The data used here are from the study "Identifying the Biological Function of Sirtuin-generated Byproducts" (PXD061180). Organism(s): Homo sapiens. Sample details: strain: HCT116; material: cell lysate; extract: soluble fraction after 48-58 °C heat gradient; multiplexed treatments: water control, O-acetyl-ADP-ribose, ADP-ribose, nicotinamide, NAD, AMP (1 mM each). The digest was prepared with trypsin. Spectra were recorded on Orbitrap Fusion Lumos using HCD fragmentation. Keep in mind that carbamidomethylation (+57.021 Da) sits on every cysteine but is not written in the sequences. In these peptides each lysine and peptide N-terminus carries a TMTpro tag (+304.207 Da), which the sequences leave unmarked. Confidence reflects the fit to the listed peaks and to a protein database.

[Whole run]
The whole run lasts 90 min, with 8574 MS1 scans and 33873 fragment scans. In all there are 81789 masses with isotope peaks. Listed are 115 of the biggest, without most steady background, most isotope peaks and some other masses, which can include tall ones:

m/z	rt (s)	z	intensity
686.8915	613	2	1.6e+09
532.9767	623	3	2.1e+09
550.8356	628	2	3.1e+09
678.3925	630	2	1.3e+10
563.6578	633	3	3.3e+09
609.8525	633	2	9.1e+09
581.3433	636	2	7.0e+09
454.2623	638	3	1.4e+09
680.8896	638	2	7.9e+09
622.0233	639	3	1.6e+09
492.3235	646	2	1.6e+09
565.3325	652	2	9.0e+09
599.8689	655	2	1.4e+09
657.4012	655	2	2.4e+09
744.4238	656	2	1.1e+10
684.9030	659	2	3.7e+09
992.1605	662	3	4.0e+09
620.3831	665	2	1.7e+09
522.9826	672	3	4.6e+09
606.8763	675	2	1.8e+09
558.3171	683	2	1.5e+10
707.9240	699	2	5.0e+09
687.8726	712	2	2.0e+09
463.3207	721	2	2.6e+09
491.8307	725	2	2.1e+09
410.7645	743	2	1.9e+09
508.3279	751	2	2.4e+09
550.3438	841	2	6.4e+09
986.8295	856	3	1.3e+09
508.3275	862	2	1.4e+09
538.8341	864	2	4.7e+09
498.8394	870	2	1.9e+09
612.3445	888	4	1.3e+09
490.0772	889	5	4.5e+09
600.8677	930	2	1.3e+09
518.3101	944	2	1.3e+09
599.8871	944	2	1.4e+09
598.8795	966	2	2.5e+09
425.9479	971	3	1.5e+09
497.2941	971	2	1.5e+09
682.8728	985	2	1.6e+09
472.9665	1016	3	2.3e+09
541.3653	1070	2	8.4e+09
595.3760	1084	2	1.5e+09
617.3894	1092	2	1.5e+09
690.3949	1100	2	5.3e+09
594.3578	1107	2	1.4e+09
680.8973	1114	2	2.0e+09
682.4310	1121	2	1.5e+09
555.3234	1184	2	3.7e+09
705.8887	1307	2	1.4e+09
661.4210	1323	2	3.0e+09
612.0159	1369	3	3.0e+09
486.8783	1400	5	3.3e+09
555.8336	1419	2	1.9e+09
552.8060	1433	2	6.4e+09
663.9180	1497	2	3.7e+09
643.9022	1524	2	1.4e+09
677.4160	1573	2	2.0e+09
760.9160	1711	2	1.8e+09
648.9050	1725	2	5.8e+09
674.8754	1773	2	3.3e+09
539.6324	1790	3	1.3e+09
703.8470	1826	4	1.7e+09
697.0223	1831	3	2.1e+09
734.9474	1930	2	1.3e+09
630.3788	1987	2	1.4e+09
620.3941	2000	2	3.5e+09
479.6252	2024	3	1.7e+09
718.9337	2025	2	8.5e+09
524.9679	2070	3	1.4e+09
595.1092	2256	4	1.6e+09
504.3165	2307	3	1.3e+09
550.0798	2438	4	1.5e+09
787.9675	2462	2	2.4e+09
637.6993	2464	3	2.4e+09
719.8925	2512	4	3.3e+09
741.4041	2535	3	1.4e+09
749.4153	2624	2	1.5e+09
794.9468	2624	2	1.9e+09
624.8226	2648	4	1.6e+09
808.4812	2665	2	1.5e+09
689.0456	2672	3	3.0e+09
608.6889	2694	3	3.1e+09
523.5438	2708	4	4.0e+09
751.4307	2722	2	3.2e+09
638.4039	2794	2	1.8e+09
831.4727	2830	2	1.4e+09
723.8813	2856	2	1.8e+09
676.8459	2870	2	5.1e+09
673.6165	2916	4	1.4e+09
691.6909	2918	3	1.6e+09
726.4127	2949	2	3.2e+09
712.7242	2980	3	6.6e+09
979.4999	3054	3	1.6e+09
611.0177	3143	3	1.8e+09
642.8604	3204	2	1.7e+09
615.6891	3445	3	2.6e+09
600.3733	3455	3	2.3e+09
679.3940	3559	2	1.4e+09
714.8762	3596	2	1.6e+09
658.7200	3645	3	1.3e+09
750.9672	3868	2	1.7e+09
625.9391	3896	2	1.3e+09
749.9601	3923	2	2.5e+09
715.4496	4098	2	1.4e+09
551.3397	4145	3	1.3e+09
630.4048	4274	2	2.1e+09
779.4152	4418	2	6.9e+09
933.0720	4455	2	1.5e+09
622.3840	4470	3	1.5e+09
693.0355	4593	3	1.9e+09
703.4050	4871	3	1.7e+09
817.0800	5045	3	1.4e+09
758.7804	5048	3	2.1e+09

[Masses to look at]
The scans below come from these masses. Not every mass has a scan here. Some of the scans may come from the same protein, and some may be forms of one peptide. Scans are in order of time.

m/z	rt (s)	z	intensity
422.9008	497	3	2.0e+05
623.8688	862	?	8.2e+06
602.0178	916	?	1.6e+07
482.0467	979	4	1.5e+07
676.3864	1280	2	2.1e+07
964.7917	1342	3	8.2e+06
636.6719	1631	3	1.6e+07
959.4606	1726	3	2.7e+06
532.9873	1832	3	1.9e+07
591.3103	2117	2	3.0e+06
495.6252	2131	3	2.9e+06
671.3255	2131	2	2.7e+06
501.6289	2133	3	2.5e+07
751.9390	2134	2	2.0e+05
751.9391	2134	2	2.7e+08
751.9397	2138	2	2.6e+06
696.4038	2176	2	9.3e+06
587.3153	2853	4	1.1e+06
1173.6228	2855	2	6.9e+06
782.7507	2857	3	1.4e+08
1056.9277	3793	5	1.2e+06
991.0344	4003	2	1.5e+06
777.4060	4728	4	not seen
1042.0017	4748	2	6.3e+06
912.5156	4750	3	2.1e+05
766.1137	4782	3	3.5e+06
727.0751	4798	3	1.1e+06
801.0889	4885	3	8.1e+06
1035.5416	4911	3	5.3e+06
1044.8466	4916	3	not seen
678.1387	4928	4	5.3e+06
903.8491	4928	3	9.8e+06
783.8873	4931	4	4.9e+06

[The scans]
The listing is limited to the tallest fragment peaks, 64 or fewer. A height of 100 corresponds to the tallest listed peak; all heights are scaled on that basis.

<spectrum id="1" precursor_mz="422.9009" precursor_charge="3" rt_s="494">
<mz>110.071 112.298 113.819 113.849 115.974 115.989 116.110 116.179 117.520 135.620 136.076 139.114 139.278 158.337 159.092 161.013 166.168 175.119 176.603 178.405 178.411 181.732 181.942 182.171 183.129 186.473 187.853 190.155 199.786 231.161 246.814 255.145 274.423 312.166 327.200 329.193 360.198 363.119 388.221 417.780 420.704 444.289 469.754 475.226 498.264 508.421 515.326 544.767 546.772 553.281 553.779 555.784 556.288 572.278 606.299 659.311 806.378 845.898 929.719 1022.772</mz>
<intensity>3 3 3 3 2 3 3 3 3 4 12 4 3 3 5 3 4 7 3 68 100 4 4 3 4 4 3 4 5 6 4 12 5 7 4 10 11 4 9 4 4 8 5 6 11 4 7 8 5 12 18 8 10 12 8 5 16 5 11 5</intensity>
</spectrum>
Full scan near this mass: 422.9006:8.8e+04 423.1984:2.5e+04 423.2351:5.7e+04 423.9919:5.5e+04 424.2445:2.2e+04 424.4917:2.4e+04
Identified fragments:
y1 +R: 175.119
y3 +GP: 329.193
y5 +NY: 606.299
y7 +AE: 806.378
b1^2+ +R: 231.161
b4^2+ +AEN: 388.221
b5^2+ +Y: 469.754
b6^2+ +G: 498.264
y2-NH3: 255.145
y3-NH3: 312.166
y4-NH3: 475.226
b2-NH3: 515.326
imm. Y: 136.076
Candidate: RAENYGPR (prob. 98%)
From: Intracellular hyaluronan-binding protein 4 (HABP4, Q5JVS0)

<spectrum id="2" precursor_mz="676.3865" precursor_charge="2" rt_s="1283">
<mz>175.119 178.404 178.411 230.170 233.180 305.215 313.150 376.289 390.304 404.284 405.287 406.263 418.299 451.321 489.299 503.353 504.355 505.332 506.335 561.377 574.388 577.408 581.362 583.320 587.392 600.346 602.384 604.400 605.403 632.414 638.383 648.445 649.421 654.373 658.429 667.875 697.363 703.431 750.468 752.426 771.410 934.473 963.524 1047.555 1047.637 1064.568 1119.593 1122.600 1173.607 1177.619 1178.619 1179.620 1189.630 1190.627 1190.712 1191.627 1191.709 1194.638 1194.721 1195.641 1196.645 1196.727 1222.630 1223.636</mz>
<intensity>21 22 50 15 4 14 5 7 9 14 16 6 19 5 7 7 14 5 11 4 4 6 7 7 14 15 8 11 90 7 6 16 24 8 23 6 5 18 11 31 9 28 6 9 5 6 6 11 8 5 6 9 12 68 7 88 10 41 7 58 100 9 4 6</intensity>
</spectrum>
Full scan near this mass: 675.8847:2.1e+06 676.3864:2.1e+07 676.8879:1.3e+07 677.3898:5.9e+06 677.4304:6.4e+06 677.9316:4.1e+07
Identified fragments:
y1 +R: 175.119
y5: 600.346
y7 +GN: 771.410
y8 +Y: 934.473
b1 +L: 418.299
b2 +Y: 581.362
b3 +G: 638.383
b4 +N: 752.426
b6 +PN: 963.524
b7 +T: 1064.568
y5-NH3: 583.320
y6-NH3: 697.363
a1: 390.304
prec-NH3^2+: 667.875
cleaved tag: 305.215
Candidate: LYGNPNTLR (prob. 99%)
From: Tubulin-specific chaperone C (TBCC, Q15814)

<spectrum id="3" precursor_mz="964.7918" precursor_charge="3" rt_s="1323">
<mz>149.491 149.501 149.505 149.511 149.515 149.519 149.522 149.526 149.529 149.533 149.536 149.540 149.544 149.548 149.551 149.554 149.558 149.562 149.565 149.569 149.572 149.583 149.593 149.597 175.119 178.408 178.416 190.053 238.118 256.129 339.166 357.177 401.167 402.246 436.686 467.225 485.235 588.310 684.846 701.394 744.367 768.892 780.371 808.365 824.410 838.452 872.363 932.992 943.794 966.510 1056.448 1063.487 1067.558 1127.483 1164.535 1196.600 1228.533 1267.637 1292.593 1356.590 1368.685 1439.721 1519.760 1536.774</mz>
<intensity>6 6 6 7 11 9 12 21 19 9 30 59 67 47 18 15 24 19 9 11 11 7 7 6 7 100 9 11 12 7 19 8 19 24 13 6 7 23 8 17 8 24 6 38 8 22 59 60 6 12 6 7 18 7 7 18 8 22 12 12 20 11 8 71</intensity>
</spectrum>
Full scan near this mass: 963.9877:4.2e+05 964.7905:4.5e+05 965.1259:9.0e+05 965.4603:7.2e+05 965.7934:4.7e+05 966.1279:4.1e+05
Identified fragments:
y1 +R: 175.119
y3 +QV: 402.246
y5 +AD: 588.310
y6 +I: 701.394
y7 +H: 838.452
y8 +Q: 966.510
y9 +T: 1067.558
y10 +E: 1196.600
y11 +A: 1267.637
y12 +T: 1368.685
y12^2+: 684.846
y13 +A: 1439.721
y14 +P: 1536.774
y14^2+: 768.892
b10: 1356.590
y14-NH3: 1519.760
y15-H2O^2+: 824.410
b10-CH4SO: 1292.593
internal-APS-H2O: 238.118
internal-APS: 256.129
internal-PSAT: 357.177
Candidate: M(ox)MCGAPSATQ(deam)PATAETQHIADQVR (prob. 90%)
From: Cystatin-B (CSTB, P04080)

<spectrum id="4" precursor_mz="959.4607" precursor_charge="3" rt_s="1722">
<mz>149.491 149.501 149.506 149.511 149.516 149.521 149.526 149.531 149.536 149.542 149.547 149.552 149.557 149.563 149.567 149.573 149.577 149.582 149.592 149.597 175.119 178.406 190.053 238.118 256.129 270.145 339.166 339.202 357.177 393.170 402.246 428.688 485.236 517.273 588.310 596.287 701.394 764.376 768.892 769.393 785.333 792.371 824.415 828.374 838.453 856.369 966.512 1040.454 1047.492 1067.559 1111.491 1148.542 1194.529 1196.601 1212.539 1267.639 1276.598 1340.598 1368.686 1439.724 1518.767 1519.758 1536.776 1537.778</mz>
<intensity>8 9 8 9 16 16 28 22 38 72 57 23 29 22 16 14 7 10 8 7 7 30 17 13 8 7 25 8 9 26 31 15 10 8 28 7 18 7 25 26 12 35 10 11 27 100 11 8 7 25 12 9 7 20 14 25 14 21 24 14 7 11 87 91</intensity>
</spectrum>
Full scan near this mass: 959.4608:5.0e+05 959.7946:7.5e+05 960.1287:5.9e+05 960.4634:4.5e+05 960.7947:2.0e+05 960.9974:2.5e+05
Identified fragments: nothing assigned
Candidate: no peptide assigned

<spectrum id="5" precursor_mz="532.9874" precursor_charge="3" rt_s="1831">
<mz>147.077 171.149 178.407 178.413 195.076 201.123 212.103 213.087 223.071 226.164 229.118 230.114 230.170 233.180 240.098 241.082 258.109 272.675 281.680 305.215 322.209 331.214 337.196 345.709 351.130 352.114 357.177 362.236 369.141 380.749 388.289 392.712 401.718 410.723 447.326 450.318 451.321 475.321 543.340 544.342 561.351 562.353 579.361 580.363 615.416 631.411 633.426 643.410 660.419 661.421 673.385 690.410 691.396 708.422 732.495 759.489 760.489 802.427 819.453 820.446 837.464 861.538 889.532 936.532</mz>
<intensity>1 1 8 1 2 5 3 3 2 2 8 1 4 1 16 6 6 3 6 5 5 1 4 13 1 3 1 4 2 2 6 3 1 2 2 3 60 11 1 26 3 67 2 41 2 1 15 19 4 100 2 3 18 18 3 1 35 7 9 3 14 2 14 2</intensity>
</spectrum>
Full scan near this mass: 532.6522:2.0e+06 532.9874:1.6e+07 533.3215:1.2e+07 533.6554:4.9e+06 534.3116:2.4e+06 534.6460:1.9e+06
Identified fragments:
y1 +K: 451.321
y1^2+: 226.164
y2 +E: 580.363
y3 +Q: 708.422
y4 +E: 837.464
y5 +V: 936.532
b1 +G: 362.236
b2 +L: 475.321
b3 +S: 562.353
b4 +V: 661.421
b5 +V: 760.489
b6 +E: 889.532
y2-H2O^2+: 281.680
y3-H2O: 690.410
y3-NH3: 691.396
y3-H2O^2+: 345.709
y4-H2O: 819.453
y4-NH3: 820.446
y4-NH3^2+: 410.723
b3-H2O: 544.342
b4-H2O: 643.410
a2: 447.326
a4: 633.426
a5: 732.495
a6: 861.538
internal-LS: 201.123
internal-VE: 229.118
internal-EQ-CO: 230.114
internal-EQ-H2O: 240.098
internal-EQ: 258.109
internal-VEQ: 357.177
cleaved tag: 305.215
Candidate: GLSVVEQEK (prob. 99%)
From: Gamma-enolase (ENO2, P09104)

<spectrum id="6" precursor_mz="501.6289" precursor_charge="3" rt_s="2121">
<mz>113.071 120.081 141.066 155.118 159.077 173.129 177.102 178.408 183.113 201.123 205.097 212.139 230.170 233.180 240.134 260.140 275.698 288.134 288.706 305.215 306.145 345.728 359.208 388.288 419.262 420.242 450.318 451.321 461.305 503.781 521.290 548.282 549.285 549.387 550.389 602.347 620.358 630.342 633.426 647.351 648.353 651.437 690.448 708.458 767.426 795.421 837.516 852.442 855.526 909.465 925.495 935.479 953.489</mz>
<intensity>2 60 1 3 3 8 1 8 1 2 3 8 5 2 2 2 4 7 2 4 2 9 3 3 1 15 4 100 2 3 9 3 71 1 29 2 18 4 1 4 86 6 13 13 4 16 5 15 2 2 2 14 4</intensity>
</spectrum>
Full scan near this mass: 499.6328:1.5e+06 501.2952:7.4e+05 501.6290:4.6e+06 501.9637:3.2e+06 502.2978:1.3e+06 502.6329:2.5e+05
Identified fragments:
y1 +K: 451.321
y2 +V: 550.389
y2^2+: 275.698
y3 +T: 651.437
y4 +G: 708.458
y5 +F: 855.526
b1 +D: 420.242
b2 +E: 549.285
b3 +V: 648.353
b4 +F: 795.421
b5 +G: 852.442
b6 +T: 953.489
y3-H2O: 633.426
y4-H2O: 690.448
y4-H2O^2+: 345.728
y5-H2O: 837.516
y5-H2O^2+: 419.262
b3-H2O: 630.342
b6-H2O: 935.479
a2: 521.290
a3: 620.358
a4: 767.426
a6: 925.495
internal-GT-H2O: 141.066
internal-GT: 159.077
internal-TV-CO: 173.129
internal-FG-CO: 177.102
internal-TV-H2O: 183.113
internal-TV: 201.123
internal-FG: 205.097
internal-FGT-H2O: 288.134
internal-FGT: 306.145
imm. F: 120.081
cleaved tag: 305.215
Candidate: DEVFGTVK (prob. 99%)
From: Twinfilin-1 (TWF1, Q12792)

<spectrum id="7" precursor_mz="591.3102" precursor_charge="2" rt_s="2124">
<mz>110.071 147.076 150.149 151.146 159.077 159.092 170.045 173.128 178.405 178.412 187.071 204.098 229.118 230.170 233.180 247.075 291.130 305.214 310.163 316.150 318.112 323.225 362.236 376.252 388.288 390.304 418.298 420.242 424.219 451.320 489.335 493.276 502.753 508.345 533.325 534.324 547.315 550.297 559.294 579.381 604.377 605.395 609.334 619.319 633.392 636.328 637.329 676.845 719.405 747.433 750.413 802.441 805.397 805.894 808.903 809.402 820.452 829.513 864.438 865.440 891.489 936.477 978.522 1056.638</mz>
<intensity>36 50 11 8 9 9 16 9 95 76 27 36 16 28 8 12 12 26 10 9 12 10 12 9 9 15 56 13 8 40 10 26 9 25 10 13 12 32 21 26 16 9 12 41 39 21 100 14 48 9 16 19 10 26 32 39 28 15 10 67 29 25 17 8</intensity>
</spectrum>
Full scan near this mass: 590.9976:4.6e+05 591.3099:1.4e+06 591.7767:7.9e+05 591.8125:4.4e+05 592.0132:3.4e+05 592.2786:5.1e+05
Identified fragments:
y1 +Q: 147.076
y2 +G: 204.098
y3 +S: 291.130
b1 +I: 418.298
b2 +W: 604.377
b3 +D: 719.405
b4 +T: 820.452
b5 +A: 891.489
b6 +S: 978.522
y2-NH3: 187.071
b4-H2O: 802.441
a1: 390.304
imm. W: 159.092
cleaved tag: 305.214
Candidate: IWDTASGQ (prob. 99%)
From: WD repeat-containing protein 5 (WDR5, P61964)

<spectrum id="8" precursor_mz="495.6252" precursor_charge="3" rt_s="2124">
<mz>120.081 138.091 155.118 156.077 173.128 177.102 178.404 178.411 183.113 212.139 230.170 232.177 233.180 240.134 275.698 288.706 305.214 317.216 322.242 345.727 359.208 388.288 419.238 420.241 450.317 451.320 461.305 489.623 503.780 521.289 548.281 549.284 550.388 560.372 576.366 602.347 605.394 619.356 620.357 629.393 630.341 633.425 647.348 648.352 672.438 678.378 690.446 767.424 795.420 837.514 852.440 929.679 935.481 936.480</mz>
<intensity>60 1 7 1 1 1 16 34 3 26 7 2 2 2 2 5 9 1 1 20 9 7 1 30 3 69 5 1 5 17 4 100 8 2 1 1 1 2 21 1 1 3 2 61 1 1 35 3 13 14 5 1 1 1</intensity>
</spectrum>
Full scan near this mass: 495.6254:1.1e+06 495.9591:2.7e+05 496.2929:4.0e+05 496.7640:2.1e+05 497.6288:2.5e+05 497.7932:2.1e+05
Compared with scan 6, the neutral mass is about 18.01 Da lighter. The peaks in common include that scan's b1, b2, b3, b4, b5, y1, y2 and y2^2+. Moved by the same mass: scan 6's b6 to 935.481, y3 to 633.425, y4 to 690.446, y5 to 837.514.
Identified fragments:
y1 +K: 451.320
y2 +V: 550.388
y2^2+: 275.698
y3 +T(-h2o): 633.425
y3^2+: 317.216
y4 +G: 690.446
y4^2+: 345.727
y5 +F: 837.514
b1 +D: 420.241
b2 +E: 549.284
b3 +V: 648.352
b4 +F: 795.420
b5 +G: 852.440
b6 +T(-h2o): 935.481
y4-H2O: 672.438
b3-H2O: 630.341
a2: 521.289
a3: 620.357
a4: 767.424
prec-H2O^3+: 489.623
internal-T(-h2o)V-CO: 155.118
internal-T(-h2o)V: 183.113
internal-GT(-h2o)V: 240.134
imm. F: 120.081
cleaved tag: 305.214
b6 13C: 936.480
Candidate: DEVFGT(-h2o)VK (prob. 90%)
From: Twinfilin-1 (TWF1, Q12792)

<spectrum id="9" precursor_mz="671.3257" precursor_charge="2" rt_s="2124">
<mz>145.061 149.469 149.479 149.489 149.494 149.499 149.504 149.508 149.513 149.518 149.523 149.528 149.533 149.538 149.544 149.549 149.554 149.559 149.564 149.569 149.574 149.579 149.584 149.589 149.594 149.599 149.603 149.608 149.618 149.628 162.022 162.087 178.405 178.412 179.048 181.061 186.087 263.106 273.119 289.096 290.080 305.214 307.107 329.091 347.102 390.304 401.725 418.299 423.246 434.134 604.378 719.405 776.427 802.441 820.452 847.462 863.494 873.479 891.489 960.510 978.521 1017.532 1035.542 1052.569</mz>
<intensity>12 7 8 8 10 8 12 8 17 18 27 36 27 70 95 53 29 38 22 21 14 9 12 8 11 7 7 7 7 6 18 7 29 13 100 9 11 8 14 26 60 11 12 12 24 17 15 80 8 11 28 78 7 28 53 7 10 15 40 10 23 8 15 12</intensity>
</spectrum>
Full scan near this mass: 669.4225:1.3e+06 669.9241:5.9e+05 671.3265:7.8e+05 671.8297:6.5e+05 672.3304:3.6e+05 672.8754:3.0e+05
Compared with scan 7, the neutral mass is about 160.03 Da heavier. Recurring here: that scan's b1, b2, b3, b4, b5 and b6. Moved by the same mass: that scan's y1 to 307.107 (y2 here).
Identified fragments:
y1 +C: 179.048
y2 +Q: 307.107
b1 +I: 418.299
b2 +W: 604.378
b3 +D: 719.405
b4 +T: 820.452
b5 +A: 891.489
b6 +S: 978.521
b7 +G: 1035.542
y2-H2O: 289.096
y2-NH3: 290.080
y3-NH3: 347.102
y4-NH3: 434.134
b4-H2O: 802.441
b5-H2O: 873.479
b6-H2O: 960.510
b7-H2O: 1017.532
a1: 390.304
a5: 863.494
internal-SG: 145.061
internal-GQ: 186.087
internal-SGQ: 273.119
cleaved tag: 305.214
Candidate: IWDTASGQC (prob. 99%)
From: WD repeat-containing protein 5 (WDR5, P61964)

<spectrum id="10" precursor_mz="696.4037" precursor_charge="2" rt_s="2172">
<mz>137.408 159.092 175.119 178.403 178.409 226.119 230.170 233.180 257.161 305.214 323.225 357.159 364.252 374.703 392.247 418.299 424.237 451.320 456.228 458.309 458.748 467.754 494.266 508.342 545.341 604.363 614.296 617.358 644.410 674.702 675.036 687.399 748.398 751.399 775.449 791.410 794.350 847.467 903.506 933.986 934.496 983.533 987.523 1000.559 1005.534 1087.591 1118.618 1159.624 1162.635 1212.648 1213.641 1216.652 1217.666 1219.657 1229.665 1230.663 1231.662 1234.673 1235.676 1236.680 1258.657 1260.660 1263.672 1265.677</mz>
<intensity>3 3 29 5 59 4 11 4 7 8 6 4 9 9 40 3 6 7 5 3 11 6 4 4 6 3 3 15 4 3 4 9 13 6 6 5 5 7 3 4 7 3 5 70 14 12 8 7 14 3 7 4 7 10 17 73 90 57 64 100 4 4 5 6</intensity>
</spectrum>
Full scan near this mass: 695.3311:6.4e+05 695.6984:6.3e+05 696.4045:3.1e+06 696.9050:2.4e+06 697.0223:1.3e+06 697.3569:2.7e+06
Identified fragments:
y1 +R: 175.119
y4 +AIV: 458.309
y5 +S: 545.341
y6 +V: 644.410
y7 +M: 775.449
y8 +Q: 903.506
y9 +P: 1000.559
b1 +S: 392.247
b3 +PQ: 617.358
b4 +M: 748.398
b5 +V: 847.467
b6 +S: 934.496
b7 +A: 1005.534
b8 +I: 1118.618
y2-NH3: 257.161
y9-NH3: 983.533
b7-H2O: 987.523
a1: 364.252
prec-H2O^2+: 687.399
internal-PQM: 357.159
internal-PQMV: 456.228
internal-PQMVSA: 614.296
cleaved tag: 305.214
Candidate: SPQMVSAIVR (prob. 99%)
From: Catenin beta-1 (CTNNB1, P35222)

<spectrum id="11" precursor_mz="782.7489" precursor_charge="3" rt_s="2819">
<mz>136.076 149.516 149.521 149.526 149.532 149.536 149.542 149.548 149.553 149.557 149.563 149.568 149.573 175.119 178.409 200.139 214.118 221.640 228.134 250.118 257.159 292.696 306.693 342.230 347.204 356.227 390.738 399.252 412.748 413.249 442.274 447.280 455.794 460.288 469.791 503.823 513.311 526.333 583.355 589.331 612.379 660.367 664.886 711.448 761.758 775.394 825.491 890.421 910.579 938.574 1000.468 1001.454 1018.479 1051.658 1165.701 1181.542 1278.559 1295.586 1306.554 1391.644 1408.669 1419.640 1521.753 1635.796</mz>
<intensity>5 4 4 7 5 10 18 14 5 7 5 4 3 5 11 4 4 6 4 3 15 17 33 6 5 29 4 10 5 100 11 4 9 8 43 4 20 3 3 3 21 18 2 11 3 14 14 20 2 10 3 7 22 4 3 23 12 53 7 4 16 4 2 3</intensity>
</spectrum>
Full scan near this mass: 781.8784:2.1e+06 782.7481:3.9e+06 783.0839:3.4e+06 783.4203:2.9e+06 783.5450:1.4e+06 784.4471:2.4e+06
Identified fragments:
y1 +R: 175.119
y3 +AT: 347.204
y4 +L: 460.288
y5 +E: 589.331
y6 +A: 660.367
y7 +D: 775.394
y8 +D: 890.421
y9 +Q: 1018.479
y10 +Y: 1181.542
y11 +N: 1295.586
y12 +I: 1408.669
y13 +L: 1521.753
y14 +N: 1635.796
b1 +H: 442.274
b1^2+: 221.640
b2 +A: 513.311
b2^2+: 257.159
b3 +V: 612.379
b3^2+: 306.693
b4 +V: 711.448
b4^2+: 356.227
b5 +N: 825.491
b5^2+: 413.249
b6 +L: 938.574
b6^2+: 469.791
b7 +I: 1051.658
b7^2+: 526.333
b8 +N: 1165.701
b8^2+: 583.355
b9^2+ +Y: 664.886
y9-H2O: 1000.468
y9-NH3: 1001.454
y11-NH3: 1278.559
y12-NH3: 1391.644
a6: 910.579
internal-NL-CO: 200.139
internal-VN: 214.118
internal-NL: 228.134
imm. Y: 136.076
Candidate: HAVVNLINYQDDAELATR (prob. 99%)
From: Catenin beta-1 (CTNNB1, P35222)

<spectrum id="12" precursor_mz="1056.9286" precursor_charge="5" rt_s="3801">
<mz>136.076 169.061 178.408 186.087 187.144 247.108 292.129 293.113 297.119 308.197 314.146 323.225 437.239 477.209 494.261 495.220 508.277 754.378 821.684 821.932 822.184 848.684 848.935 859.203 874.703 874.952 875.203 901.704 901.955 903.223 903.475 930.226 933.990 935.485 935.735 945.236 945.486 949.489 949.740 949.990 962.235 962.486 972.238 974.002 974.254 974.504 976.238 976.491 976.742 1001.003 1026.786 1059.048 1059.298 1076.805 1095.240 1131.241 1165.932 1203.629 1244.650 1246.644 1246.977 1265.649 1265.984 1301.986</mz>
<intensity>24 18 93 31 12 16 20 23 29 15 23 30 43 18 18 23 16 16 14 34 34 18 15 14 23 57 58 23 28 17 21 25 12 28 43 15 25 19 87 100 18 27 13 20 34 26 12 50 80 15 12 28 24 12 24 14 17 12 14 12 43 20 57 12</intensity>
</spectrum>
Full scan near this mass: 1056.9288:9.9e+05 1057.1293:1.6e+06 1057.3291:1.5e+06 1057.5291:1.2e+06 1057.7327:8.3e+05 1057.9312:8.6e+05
Identified fragments: nothing assigned
Candidate: none found

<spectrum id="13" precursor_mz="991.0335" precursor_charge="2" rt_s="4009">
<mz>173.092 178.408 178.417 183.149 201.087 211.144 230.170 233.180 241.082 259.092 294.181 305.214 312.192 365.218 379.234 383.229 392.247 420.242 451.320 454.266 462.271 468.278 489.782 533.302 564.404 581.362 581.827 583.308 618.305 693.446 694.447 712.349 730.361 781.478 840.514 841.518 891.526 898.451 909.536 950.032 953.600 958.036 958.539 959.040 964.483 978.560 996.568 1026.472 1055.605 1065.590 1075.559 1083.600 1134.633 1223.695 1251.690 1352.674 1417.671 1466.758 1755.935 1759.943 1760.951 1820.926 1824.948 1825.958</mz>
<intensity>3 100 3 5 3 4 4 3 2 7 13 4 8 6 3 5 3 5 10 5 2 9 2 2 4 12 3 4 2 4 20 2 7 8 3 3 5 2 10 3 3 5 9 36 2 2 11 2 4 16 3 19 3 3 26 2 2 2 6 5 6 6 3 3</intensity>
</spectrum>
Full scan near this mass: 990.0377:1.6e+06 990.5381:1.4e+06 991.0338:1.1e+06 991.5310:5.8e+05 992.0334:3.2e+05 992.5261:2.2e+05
Identified fragments:
y7: 730.361
y9 +PA: 898.451
b1 +Y: 468.278
b2 +L: 581.362
b3 +L: 694.447
b4 +S: 781.478
b5 +Q: 909.536
b6 +S: 996.568
b7 +S: 1083.600
b9 +PA: 1251.690
y2-H2O: 259.092
y7-H2O: 712.349
b5-H2O: 891.526
b6-H2O: 978.560
b7-H2O: 1065.590
a7: 1055.605
a9: 1223.695
internal-PLT-H2O: 294.181
internal-PLT: 312.192
internal-PAPL: 379.234
internal-APLT: 383.229
internal-PLTAA: 454.266
internal-PLTAAE: 583.308
cleaved tag: 305.214
Candidate: YLLSQSSPAPLTAAEE (prob. 90%)
From: Twinfilin-1 (TWF1, Q12792)

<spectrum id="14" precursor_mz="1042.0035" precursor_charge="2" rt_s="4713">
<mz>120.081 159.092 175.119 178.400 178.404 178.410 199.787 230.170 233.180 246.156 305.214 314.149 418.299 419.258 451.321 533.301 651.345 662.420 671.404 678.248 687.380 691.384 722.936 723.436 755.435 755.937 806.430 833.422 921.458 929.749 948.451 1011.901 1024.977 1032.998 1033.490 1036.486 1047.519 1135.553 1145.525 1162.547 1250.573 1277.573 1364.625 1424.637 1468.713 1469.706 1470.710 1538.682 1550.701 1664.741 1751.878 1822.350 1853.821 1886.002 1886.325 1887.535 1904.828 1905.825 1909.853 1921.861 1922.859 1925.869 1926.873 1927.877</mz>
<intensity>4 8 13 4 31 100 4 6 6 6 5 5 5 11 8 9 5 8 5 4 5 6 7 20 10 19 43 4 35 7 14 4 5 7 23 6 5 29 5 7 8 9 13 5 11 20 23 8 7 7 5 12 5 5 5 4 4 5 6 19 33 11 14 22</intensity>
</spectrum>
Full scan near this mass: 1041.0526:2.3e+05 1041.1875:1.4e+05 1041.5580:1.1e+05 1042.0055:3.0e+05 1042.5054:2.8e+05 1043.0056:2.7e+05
Identified fragments:
y1 +R: 175.119
y2 +A: 246.156
y6: 806.430
y7 +D: 921.458
y8 +D: 1036.486
y9 +V: 1135.553
y10 +D: 1250.573
y11 +N: 1364.625
y12 +W: 1550.701
y13 +N: 1664.741
b1 +N: 419.258
b2 +N: 533.301
b4 +WN: 833.422
b5 +D: 948.451
b6 +V: 1047.519
b7 +D: 1162.547
b8 +D: 1277.573
b9 +F: 1424.637
b10 +N: 1538.682
b7-NH3: 1145.525
a3: 691.384
prec-H2O^2+: 1032.998
prec-NH3^2+: 1033.490
imm. F: 120.081
imm. W: 159.092
cleaved tag: 305.214
Candidate: NNWNDVDDFNWLAR (prob. 99%)
From: Tubulin-specific chaperone C (TBCC, Q15814)

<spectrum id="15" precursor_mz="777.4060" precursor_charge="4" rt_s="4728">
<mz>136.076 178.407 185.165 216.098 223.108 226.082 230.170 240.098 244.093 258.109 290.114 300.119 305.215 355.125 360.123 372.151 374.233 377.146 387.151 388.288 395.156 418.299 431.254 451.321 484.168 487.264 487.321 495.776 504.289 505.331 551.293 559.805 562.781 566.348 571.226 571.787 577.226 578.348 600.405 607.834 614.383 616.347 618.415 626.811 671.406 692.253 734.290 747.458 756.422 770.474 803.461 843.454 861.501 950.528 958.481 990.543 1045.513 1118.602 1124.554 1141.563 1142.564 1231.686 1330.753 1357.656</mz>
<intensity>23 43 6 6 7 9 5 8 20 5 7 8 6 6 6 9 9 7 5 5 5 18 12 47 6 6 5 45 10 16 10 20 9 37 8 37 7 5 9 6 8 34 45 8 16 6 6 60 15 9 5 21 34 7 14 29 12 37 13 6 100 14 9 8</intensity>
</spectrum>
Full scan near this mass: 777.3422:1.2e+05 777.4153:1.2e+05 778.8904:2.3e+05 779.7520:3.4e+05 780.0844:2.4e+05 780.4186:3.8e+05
Identified fragments:
y1 +K: 451.321
y2 +D: 566.348
b1 +I: 418.299
b2 +S: 505.331
b3 +I: 618.415
b4 +E: 747.458
b5 +N: 861.501
b6 +E: 990.543
b7 +Q: 1118.602
b8 +L: 1231.686
b9 +V: 1330.753
b2-H2O: 487.321
b3-H2O: 600.405
internal-PSD: 300.119
internal-NEQ: 372.151
internal-PSDS: 387.151
internal-GSYS: 395.156
imm. Y: 136.076
cleaved tag: 305.215
Candidate: ISIENEQLVIGSYSQ(deam)PSDSWDK at M+2 (prob. 80%); or ISIENEQLVIGSYSQPSDSWDK at M+3 (prob. 5%)
Deamidation and a 13C precursor both add about 1 Da.
From: Twinfilin-1 (TWF1, Q12792)

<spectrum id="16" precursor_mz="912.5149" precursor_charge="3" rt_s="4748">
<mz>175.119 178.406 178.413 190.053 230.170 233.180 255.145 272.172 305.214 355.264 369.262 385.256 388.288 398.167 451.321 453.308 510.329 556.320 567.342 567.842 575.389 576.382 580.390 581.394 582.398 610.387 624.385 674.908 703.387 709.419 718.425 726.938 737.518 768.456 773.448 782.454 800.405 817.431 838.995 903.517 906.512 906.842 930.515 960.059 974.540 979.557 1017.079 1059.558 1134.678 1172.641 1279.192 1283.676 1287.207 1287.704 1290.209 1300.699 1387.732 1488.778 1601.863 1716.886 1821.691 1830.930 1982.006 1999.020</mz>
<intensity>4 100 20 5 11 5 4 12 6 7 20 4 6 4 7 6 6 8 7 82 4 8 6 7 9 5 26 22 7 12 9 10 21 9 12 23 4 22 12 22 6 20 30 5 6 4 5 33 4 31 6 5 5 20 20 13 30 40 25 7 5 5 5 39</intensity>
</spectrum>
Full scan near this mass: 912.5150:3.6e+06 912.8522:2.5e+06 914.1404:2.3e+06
Identified fragments:
y1 +R: 175.119
y2 +P: 272.172
y3 +L: 385.256
y5 +GN: 556.320
y6 +F: 703.387
y7 +N: 817.431
y8 +I: 930.515
y9 +E: 1059.558
y10 +L: 1172.641
y11 +Q: 1300.699
y12 +S: 1387.732
y13 +T: 1488.778
y14 +I: 1601.863
y15 +D: 1716.886
y16 +N: 1830.930
y18 +PA: 1999.020
b1 +K: 737.518
b1^2+: 369.262
b3^2+ +PA: 453.308
b4^2+ +N: 510.329
b5 +D: 1134.678
b5^2+: 567.842
b6^2+ +I: 624.385
b7^2+ +T: 674.908
b8^2+ +S: 718.425
b9^2+ +Q: 782.454
b10^2+ +L: 838.995
b11^2+ +E: 903.517
b12^2+ +I: 960.059
b13^2+ +N: 1017.079
y2-NH3: 255.145
y7-NH3: 800.405
y11-NH3: 1283.676
y18-NH3: 1982.006
b8-H2O^2+: 709.419
b9-H2O^2+: 773.448
prec-H2O^3+: 906.512
prec-NH3^3+: 906.842
internal-PAND: 398.167
cleaved tag: 305.214
Candidate: KPANDITSQLEINFGNLPR (prob. 99%)
From: Intracellular hyaluronan-binding protein 4 (HABP4, Q5JVS0)

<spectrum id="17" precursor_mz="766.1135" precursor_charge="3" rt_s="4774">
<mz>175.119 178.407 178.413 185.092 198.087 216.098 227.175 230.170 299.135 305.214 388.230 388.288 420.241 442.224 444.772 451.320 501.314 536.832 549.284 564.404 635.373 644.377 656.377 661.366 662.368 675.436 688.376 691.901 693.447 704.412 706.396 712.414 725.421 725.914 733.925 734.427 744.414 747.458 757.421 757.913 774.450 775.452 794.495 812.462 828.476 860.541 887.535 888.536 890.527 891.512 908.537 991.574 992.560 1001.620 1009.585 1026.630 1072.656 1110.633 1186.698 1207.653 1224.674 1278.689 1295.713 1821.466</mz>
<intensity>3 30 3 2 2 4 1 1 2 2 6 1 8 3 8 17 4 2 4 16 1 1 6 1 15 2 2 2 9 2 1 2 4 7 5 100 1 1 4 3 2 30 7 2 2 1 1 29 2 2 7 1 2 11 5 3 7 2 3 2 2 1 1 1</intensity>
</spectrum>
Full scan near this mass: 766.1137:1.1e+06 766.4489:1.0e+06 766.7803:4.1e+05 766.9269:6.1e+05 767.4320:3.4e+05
Identified fragments:
y1 +K: 451.320
y2 +L: 564.404
y3 +E: 693.447
y4 +T: 794.495
y5 +N: 908.537
y6 +T: 1009.585
y7 +T: 1110.633
y8 +N: 1224.674
y9 +A: 1295.713
b1 +N(deam): 420.241
b2 +E: 549.284
b3 +I: 662.368
b4 +I: 775.452
b5 +I: 888.536
b6 +L: 1001.620
b7 +A: 1072.656
b8 +N: 1186.698
y3-H2O: 675.436
y5-H2O: 890.527
y5-NH3: 891.512
y6-H2O: 991.574
y6-NH3: 992.560
y8-NH3: 1207.653
y9-NH3: 1278.689
a4: 747.458
a5: 860.541
internal-NT-H2O: 198.087
internal-NT: 216.098
internal-II: 227.175
cleaved tag: 305.214
Candidate: N(deam)EIIILANTTNTELK (prob. 99%)
From: Twinfilin-1 (TWF1, Q12792)

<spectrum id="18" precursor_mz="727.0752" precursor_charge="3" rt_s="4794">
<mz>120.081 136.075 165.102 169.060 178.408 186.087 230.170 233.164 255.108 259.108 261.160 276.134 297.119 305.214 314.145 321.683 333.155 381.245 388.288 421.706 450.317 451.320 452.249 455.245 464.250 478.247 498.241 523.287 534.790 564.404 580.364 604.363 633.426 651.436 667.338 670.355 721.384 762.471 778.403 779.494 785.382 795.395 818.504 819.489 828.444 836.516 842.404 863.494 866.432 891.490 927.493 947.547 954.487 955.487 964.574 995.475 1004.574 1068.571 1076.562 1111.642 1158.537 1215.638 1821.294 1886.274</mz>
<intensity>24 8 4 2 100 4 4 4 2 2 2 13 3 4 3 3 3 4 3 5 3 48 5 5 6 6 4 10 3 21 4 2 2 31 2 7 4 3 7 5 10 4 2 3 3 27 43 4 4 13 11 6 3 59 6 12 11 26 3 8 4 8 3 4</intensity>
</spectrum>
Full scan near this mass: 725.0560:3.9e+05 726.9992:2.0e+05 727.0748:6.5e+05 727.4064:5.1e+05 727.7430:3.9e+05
Identified fragments:
y1 +K: 451.320
y2 +L: 564.404
y3 +S: 651.436
y4 +Q: 779.494
y5 +G: 836.516
y6 +Q: 964.574
y7 +F: 1111.642
b1 +M(ox): 452.249
b2 +A: 523.287
b3 +F: 670.355
b4 +D: 785.382
b5 +G: 842.404
b6 +I: 955.487
b7 +I: 1068.571
b8 +F: 1215.638
y3-H2O: 633.426
y4-NH3: 762.471
y4-H2O^2+: 381.245
y5-H2O: 818.504
y5-NH3: 819.489
y6-NH3: 947.547
b4-CH4SO: 721.384
b5-CH4SO: 778.403
b6-CH4SO: 891.490
b7-CH4SO: 1004.574
a6: 927.493
internal-QG: 186.087
internal-IF-CO: 233.164
internal-IF: 261.160
internal-FQ: 276.134
internal-QGQ: 314.145
internal-FQG: 333.155
imm. F: 120.081
cleaved tag: 305.214
Candidate: M(ox)AFDGIIFQGQSLK (prob. 99%)
From: Splicing factor U2AF 65 kDa subunit (U2AF2, P26368)

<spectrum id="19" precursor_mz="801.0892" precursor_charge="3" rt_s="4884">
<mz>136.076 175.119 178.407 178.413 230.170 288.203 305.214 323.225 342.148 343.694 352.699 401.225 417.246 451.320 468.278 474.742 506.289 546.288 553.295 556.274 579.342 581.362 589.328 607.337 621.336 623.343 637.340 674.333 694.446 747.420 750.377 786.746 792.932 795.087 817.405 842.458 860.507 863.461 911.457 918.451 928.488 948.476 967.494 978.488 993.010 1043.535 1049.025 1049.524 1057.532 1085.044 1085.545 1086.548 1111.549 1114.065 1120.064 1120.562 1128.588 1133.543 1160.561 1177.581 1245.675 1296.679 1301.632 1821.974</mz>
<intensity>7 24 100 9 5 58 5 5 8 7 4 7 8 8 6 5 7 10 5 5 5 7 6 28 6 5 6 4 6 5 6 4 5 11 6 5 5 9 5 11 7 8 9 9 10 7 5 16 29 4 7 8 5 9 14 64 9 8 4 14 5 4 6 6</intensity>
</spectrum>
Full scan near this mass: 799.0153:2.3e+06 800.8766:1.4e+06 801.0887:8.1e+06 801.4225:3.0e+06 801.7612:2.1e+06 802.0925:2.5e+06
Identified fragments: nothing assigned
Candidate: no peptide assigned

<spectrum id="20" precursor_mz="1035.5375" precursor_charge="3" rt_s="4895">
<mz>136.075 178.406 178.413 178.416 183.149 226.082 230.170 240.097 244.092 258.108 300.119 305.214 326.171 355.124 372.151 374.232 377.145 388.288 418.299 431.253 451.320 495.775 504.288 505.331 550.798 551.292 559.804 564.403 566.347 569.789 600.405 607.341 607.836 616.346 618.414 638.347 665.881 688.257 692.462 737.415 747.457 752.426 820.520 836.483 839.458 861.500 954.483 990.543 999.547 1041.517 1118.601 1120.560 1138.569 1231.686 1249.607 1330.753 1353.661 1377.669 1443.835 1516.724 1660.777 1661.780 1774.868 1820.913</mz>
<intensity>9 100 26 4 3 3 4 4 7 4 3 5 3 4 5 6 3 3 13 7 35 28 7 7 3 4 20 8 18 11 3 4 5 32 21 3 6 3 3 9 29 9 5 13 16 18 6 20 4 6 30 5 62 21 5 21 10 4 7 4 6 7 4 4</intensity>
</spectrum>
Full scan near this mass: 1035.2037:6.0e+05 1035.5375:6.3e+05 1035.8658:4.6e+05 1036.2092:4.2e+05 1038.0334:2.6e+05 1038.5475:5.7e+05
Identified fragments:
y1 +K: 451.320
y2 +D: 566.347
y3 +W: 752.426
y4 +S: 839.458
y5 +D: 954.483
y6 +S: 1041.517
y7 +P: 1138.569
y7^2+: 569.789
y9 +SQ: 1353.661
y10 +Y: 1516.724
y12 +GS: 1660.777
b1 +I: 418.299
b2 +S: 505.331
b3 +I: 618.414
b4 +E: 747.457
b5 +N: 861.500
b6 +E: 990.543
b7 +Q: 1118.601
b8 +L: 1231.686
b9 +V: 1330.753
b10 +I: 1443.835
y7-H2O: 1120.560
y8-NH3: 1249.607
b3-H2O: 600.405
internal-EN-H2O: 226.082
internal-EQ-H2O: 240.097
internal-EN: 244.092
internal-EQ: 258.108
internal-PSD: 300.119
internal-NEQ: 372.151
internal-PSDSWD: 688.257
imm. Y: 136.075
cleaved tag: 305.214
y12 13C: 1661.780
Candidate: ISIENEQLVIGSYSQPSDSWDK at M+1 (prob. 85%); or something unlisted (prob. 15%)
From: Twinfilin-1 (TWF1, Q12792)

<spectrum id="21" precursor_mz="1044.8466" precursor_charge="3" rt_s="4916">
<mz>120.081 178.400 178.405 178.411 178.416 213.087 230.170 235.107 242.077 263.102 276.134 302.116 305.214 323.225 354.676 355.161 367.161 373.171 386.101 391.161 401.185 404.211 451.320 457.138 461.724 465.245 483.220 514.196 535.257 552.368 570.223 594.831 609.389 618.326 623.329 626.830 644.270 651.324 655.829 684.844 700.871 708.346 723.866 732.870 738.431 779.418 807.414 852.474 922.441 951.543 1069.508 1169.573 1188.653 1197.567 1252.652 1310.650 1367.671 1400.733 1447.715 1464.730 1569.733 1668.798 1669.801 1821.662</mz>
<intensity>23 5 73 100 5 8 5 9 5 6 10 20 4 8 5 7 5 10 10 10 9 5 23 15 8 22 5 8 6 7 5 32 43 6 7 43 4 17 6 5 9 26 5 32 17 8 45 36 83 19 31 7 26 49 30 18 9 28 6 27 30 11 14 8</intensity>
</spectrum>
Identified fragments:
y1 +K: 451.320
y2 +T: 552.368
y3 +G: 609.389
y4 +E: 738.431
y5 +N: 852.474
y6 +V: 951.543
y9 +PGM(ox): 1252.652
y9^2+: 626.830
y11 +PD: 1464.730
y11^2+: 732.870
b1 +C: 465.245
b2 +W: 651.324
b3 +G: 708.346
b4 +V: 807.414
b5 +D: 922.441
b6 +F: 1069.508
b7 +Q: 1197.567
b8 +L: 1310.650
b9 +G: 1367.671
b11 +SD: 1569.733
b12 +V: 1668.798
y9-CH4SO: 1188.653
y9-CH4SO^2+: 594.831
y11-CH4SO: 1400.733
y11-NH3: 1447.715
y11-CH4SO^2+: 700.871
y11-H2O^2+: 723.866
a2: 623.329
a4: 779.418
a7: 1169.573
internal-PD: 213.087
internal-DF-CO: 235.107
internal-DF: 263.102
internal-FQ: 276.134
internal-PGM(ox): 302.116
internal-PDPG: 367.161
internal-LGSD: 373.171
internal-DFQ: 391.161
internal-PGM(ox)V: 401.185
internal-PDPGM(ox): 514.196
internal-PGM(ox)VNE: 644.270
imm. F: 120.081
cleaved tag: 305.214
b12 13C: 1669.801
Candidate: CWGVDFQLGSDVPDPGM(ox)VNEGTK (prob. 99%)
From: Disintegrin and metalloproteinase domain-containing protein 9 (ADAM9, Q13443)

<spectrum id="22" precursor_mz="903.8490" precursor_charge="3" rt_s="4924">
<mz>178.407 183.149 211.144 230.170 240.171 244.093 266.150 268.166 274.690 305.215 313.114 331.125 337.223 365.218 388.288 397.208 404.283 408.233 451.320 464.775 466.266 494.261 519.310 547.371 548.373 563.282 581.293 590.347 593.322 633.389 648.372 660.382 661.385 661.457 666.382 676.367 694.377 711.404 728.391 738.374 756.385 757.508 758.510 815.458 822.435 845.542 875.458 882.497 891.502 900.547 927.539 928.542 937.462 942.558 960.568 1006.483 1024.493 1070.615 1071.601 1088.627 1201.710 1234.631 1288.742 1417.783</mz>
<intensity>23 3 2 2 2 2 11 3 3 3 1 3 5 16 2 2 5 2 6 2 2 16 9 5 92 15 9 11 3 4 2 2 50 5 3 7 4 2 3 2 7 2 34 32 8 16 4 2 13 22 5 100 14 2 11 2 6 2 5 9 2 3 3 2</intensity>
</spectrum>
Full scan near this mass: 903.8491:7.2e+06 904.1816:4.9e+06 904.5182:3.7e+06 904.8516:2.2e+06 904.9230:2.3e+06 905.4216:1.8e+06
Identified fragments:
y1 +K: 451.320
y2 +P: 548.373
y2^2+: 274.690
y3 +L: 661.457
y4 +P: 758.510
y5 +S: 845.542
y6 +D: 960.568
y7 +Q: 1088.627
y8 +I: 1201.710
y9 +S: 1288.742
y10 +E: 1417.783
y14^2+: 891.502
b1 +V: 404.283
b2 +D: 519.310
b3 +A: 590.347
b4 +A: 661.385
b6 +PG: 815.458
b7 +I: 928.542
y6-H2O: 942.558
y7-H2O: 1070.615
y7-NH3: 1071.601
y14-H2O^2+: 882.497
a4: 633.389
a7: 900.547
internal-IP-CO: 183.149
internal-IP: 211.144
internal-QD: 244.093
internal-PPA: 266.150
internal-PGI: 268.166
internal-QDS-H2O: 313.114
internal-QDS: 331.125
internal-PGIP: 365.218
internal-PAVE: 397.208
internal-PPAVE: 494.261
internal-PPAVES: 581.293
cleaved tag: 305.215
Candidate: VDAAPGIPPAVESIQDSPLPK (prob. 99%)
From: Tubulin-specific chaperone C (TBCC, Q15814)

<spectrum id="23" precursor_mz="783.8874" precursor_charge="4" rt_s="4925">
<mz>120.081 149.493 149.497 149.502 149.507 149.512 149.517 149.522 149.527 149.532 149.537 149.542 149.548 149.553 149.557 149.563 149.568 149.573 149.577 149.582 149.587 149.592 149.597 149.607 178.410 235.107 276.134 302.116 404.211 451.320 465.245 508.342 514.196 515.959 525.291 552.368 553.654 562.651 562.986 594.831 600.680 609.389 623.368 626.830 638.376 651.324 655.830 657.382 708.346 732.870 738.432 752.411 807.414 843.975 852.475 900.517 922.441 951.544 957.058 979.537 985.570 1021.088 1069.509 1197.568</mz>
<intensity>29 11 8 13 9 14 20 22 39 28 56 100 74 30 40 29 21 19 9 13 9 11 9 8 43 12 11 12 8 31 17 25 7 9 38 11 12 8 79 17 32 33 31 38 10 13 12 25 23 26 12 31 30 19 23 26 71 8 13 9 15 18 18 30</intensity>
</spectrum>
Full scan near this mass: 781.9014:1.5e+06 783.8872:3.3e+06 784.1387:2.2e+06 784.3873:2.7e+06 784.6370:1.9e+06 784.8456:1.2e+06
Same neutral mass as scan 21, in a different charge state and at about the same time. Recurring here: that scan's y1, y2, y3, y4, y5, y6, y9^2+ and y11^2+.
Identified fragments:
y1 +K: 451.320
y2 +T: 552.368
y3 +G: 609.389
y4 +E: 738.432
y5 +N: 852.475
y6 +V: 951.544
y9^2+ +PGM(ox): 626.830
y11^2+ +PD: 732.870
b1 +C: 465.245
b2 +W: 651.324
b3 +G: 708.346
b4 +V: 807.414
b5 +D: 922.441
b6 +F: 1069.509
b7 +Q: 1197.568
y9-CH4SO^2+: 594.831
internal-PGM(ox): 302.116
internal-PDPGM(ox): 514.196
imm. F: 120.081
Candidate: CWGVDFQLGSDVPDPGM(ox)VNEGTK (prob. 99%)
From: Disintegrin and metalloproteinase domain-containing protein 9 (ADAM9, Q13443)

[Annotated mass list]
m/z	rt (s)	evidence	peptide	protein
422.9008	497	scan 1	RAENYGPR	HABP4
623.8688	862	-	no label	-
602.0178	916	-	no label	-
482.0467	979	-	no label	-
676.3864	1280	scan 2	LYGNPNTLR	TBCC
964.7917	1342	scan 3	M(ox)MCGAPSATQ(deam)PATAETQHIADQVR	CSTB
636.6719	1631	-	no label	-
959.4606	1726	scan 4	no label	-
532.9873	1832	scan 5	GLSVVEQEK	ENO2
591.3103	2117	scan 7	IWDTASGQ	WDR5
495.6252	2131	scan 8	DEVFGT(-h2o)VK	TWF1
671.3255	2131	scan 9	IWDTASGQC	WDR5
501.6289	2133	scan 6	DEVFGTVK	TWF1
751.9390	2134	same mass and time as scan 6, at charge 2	DEVFGTVK	TWF1
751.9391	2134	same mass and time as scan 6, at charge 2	DEVFGTVK	TWF1
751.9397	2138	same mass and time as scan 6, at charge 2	DEVFGTVK	TWF1
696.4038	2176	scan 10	SPQMVSAIVR	CTNNB1
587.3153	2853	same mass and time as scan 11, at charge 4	HAVVNLINYQDDAELATR	CTNNB1
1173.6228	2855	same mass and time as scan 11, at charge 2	HAVVNLINYQDDAELATR	CTNNB1
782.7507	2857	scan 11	HAVVNLINYQDDAELATR	CTNNB1
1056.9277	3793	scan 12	no label	-
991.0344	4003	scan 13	YLLSQSSPAPLTAAEE	TWF1
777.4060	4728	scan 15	ISIENEQLVIGSYSQ(deam)PSDSWDK at M+2 (uncertain)	TWF1
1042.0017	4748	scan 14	NNWNDVDDFNWLAR	TBCC
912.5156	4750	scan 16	KPANDITSQLEINFGNLPR	HABP4
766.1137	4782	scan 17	N(deam)EIIILANTTNTELK	TWF1
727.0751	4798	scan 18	M(ox)AFDGIIFQGQSLK	U2AF2
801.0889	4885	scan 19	no label	-
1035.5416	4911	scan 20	ISIENEQLVIGSYSQPSDSWDK at M+1	TWF1
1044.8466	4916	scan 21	CWGVDFQLGSDVPDPGM(ox)VNEGTK	ADAM9
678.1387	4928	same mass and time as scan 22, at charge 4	VDAAPGIPPAVESIQDSPLPK	TBCC
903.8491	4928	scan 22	VDAAPGIPPAVESIQDSPLPK	TBCC
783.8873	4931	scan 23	CWGVDFQLGSDVPDPGM(ox)VNEGTK	ADAM9

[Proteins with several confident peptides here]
- Scans 1 and 16: 2 peptides of Intracellular hyaluronan-binding protein 4 (HABP4, Q5JVS0). These scans cover residues 348-366 and 384-391 of its 413 residues.
- Scans 2, 14 and 22: 3 peptides of Tubulin-specific chaperone C (TBCC, Q15814). These scans cover residues 152-172, 218-226 and 313-326 of its 346 residues.
- Scans 6, 8, 13, 15, 17 and 20: 4 peptides of Twinfilin-1 (TWF1, Q12792). These scans cover residues 30-51, 119-126, 137-152 and 209-223 of its 350 residues.
- Scans 7 and 9: 2 peptides of WD repeat-containing protein 5 (WDR5, P61964). These scans cover residues 197-205 of its 334 residues.
- Scans 10 and 11: 2 peptides of Catenin beta-1 (CTNNB1, P35222). These scans cover residues 134-151 and 191-200 of its 781 residues.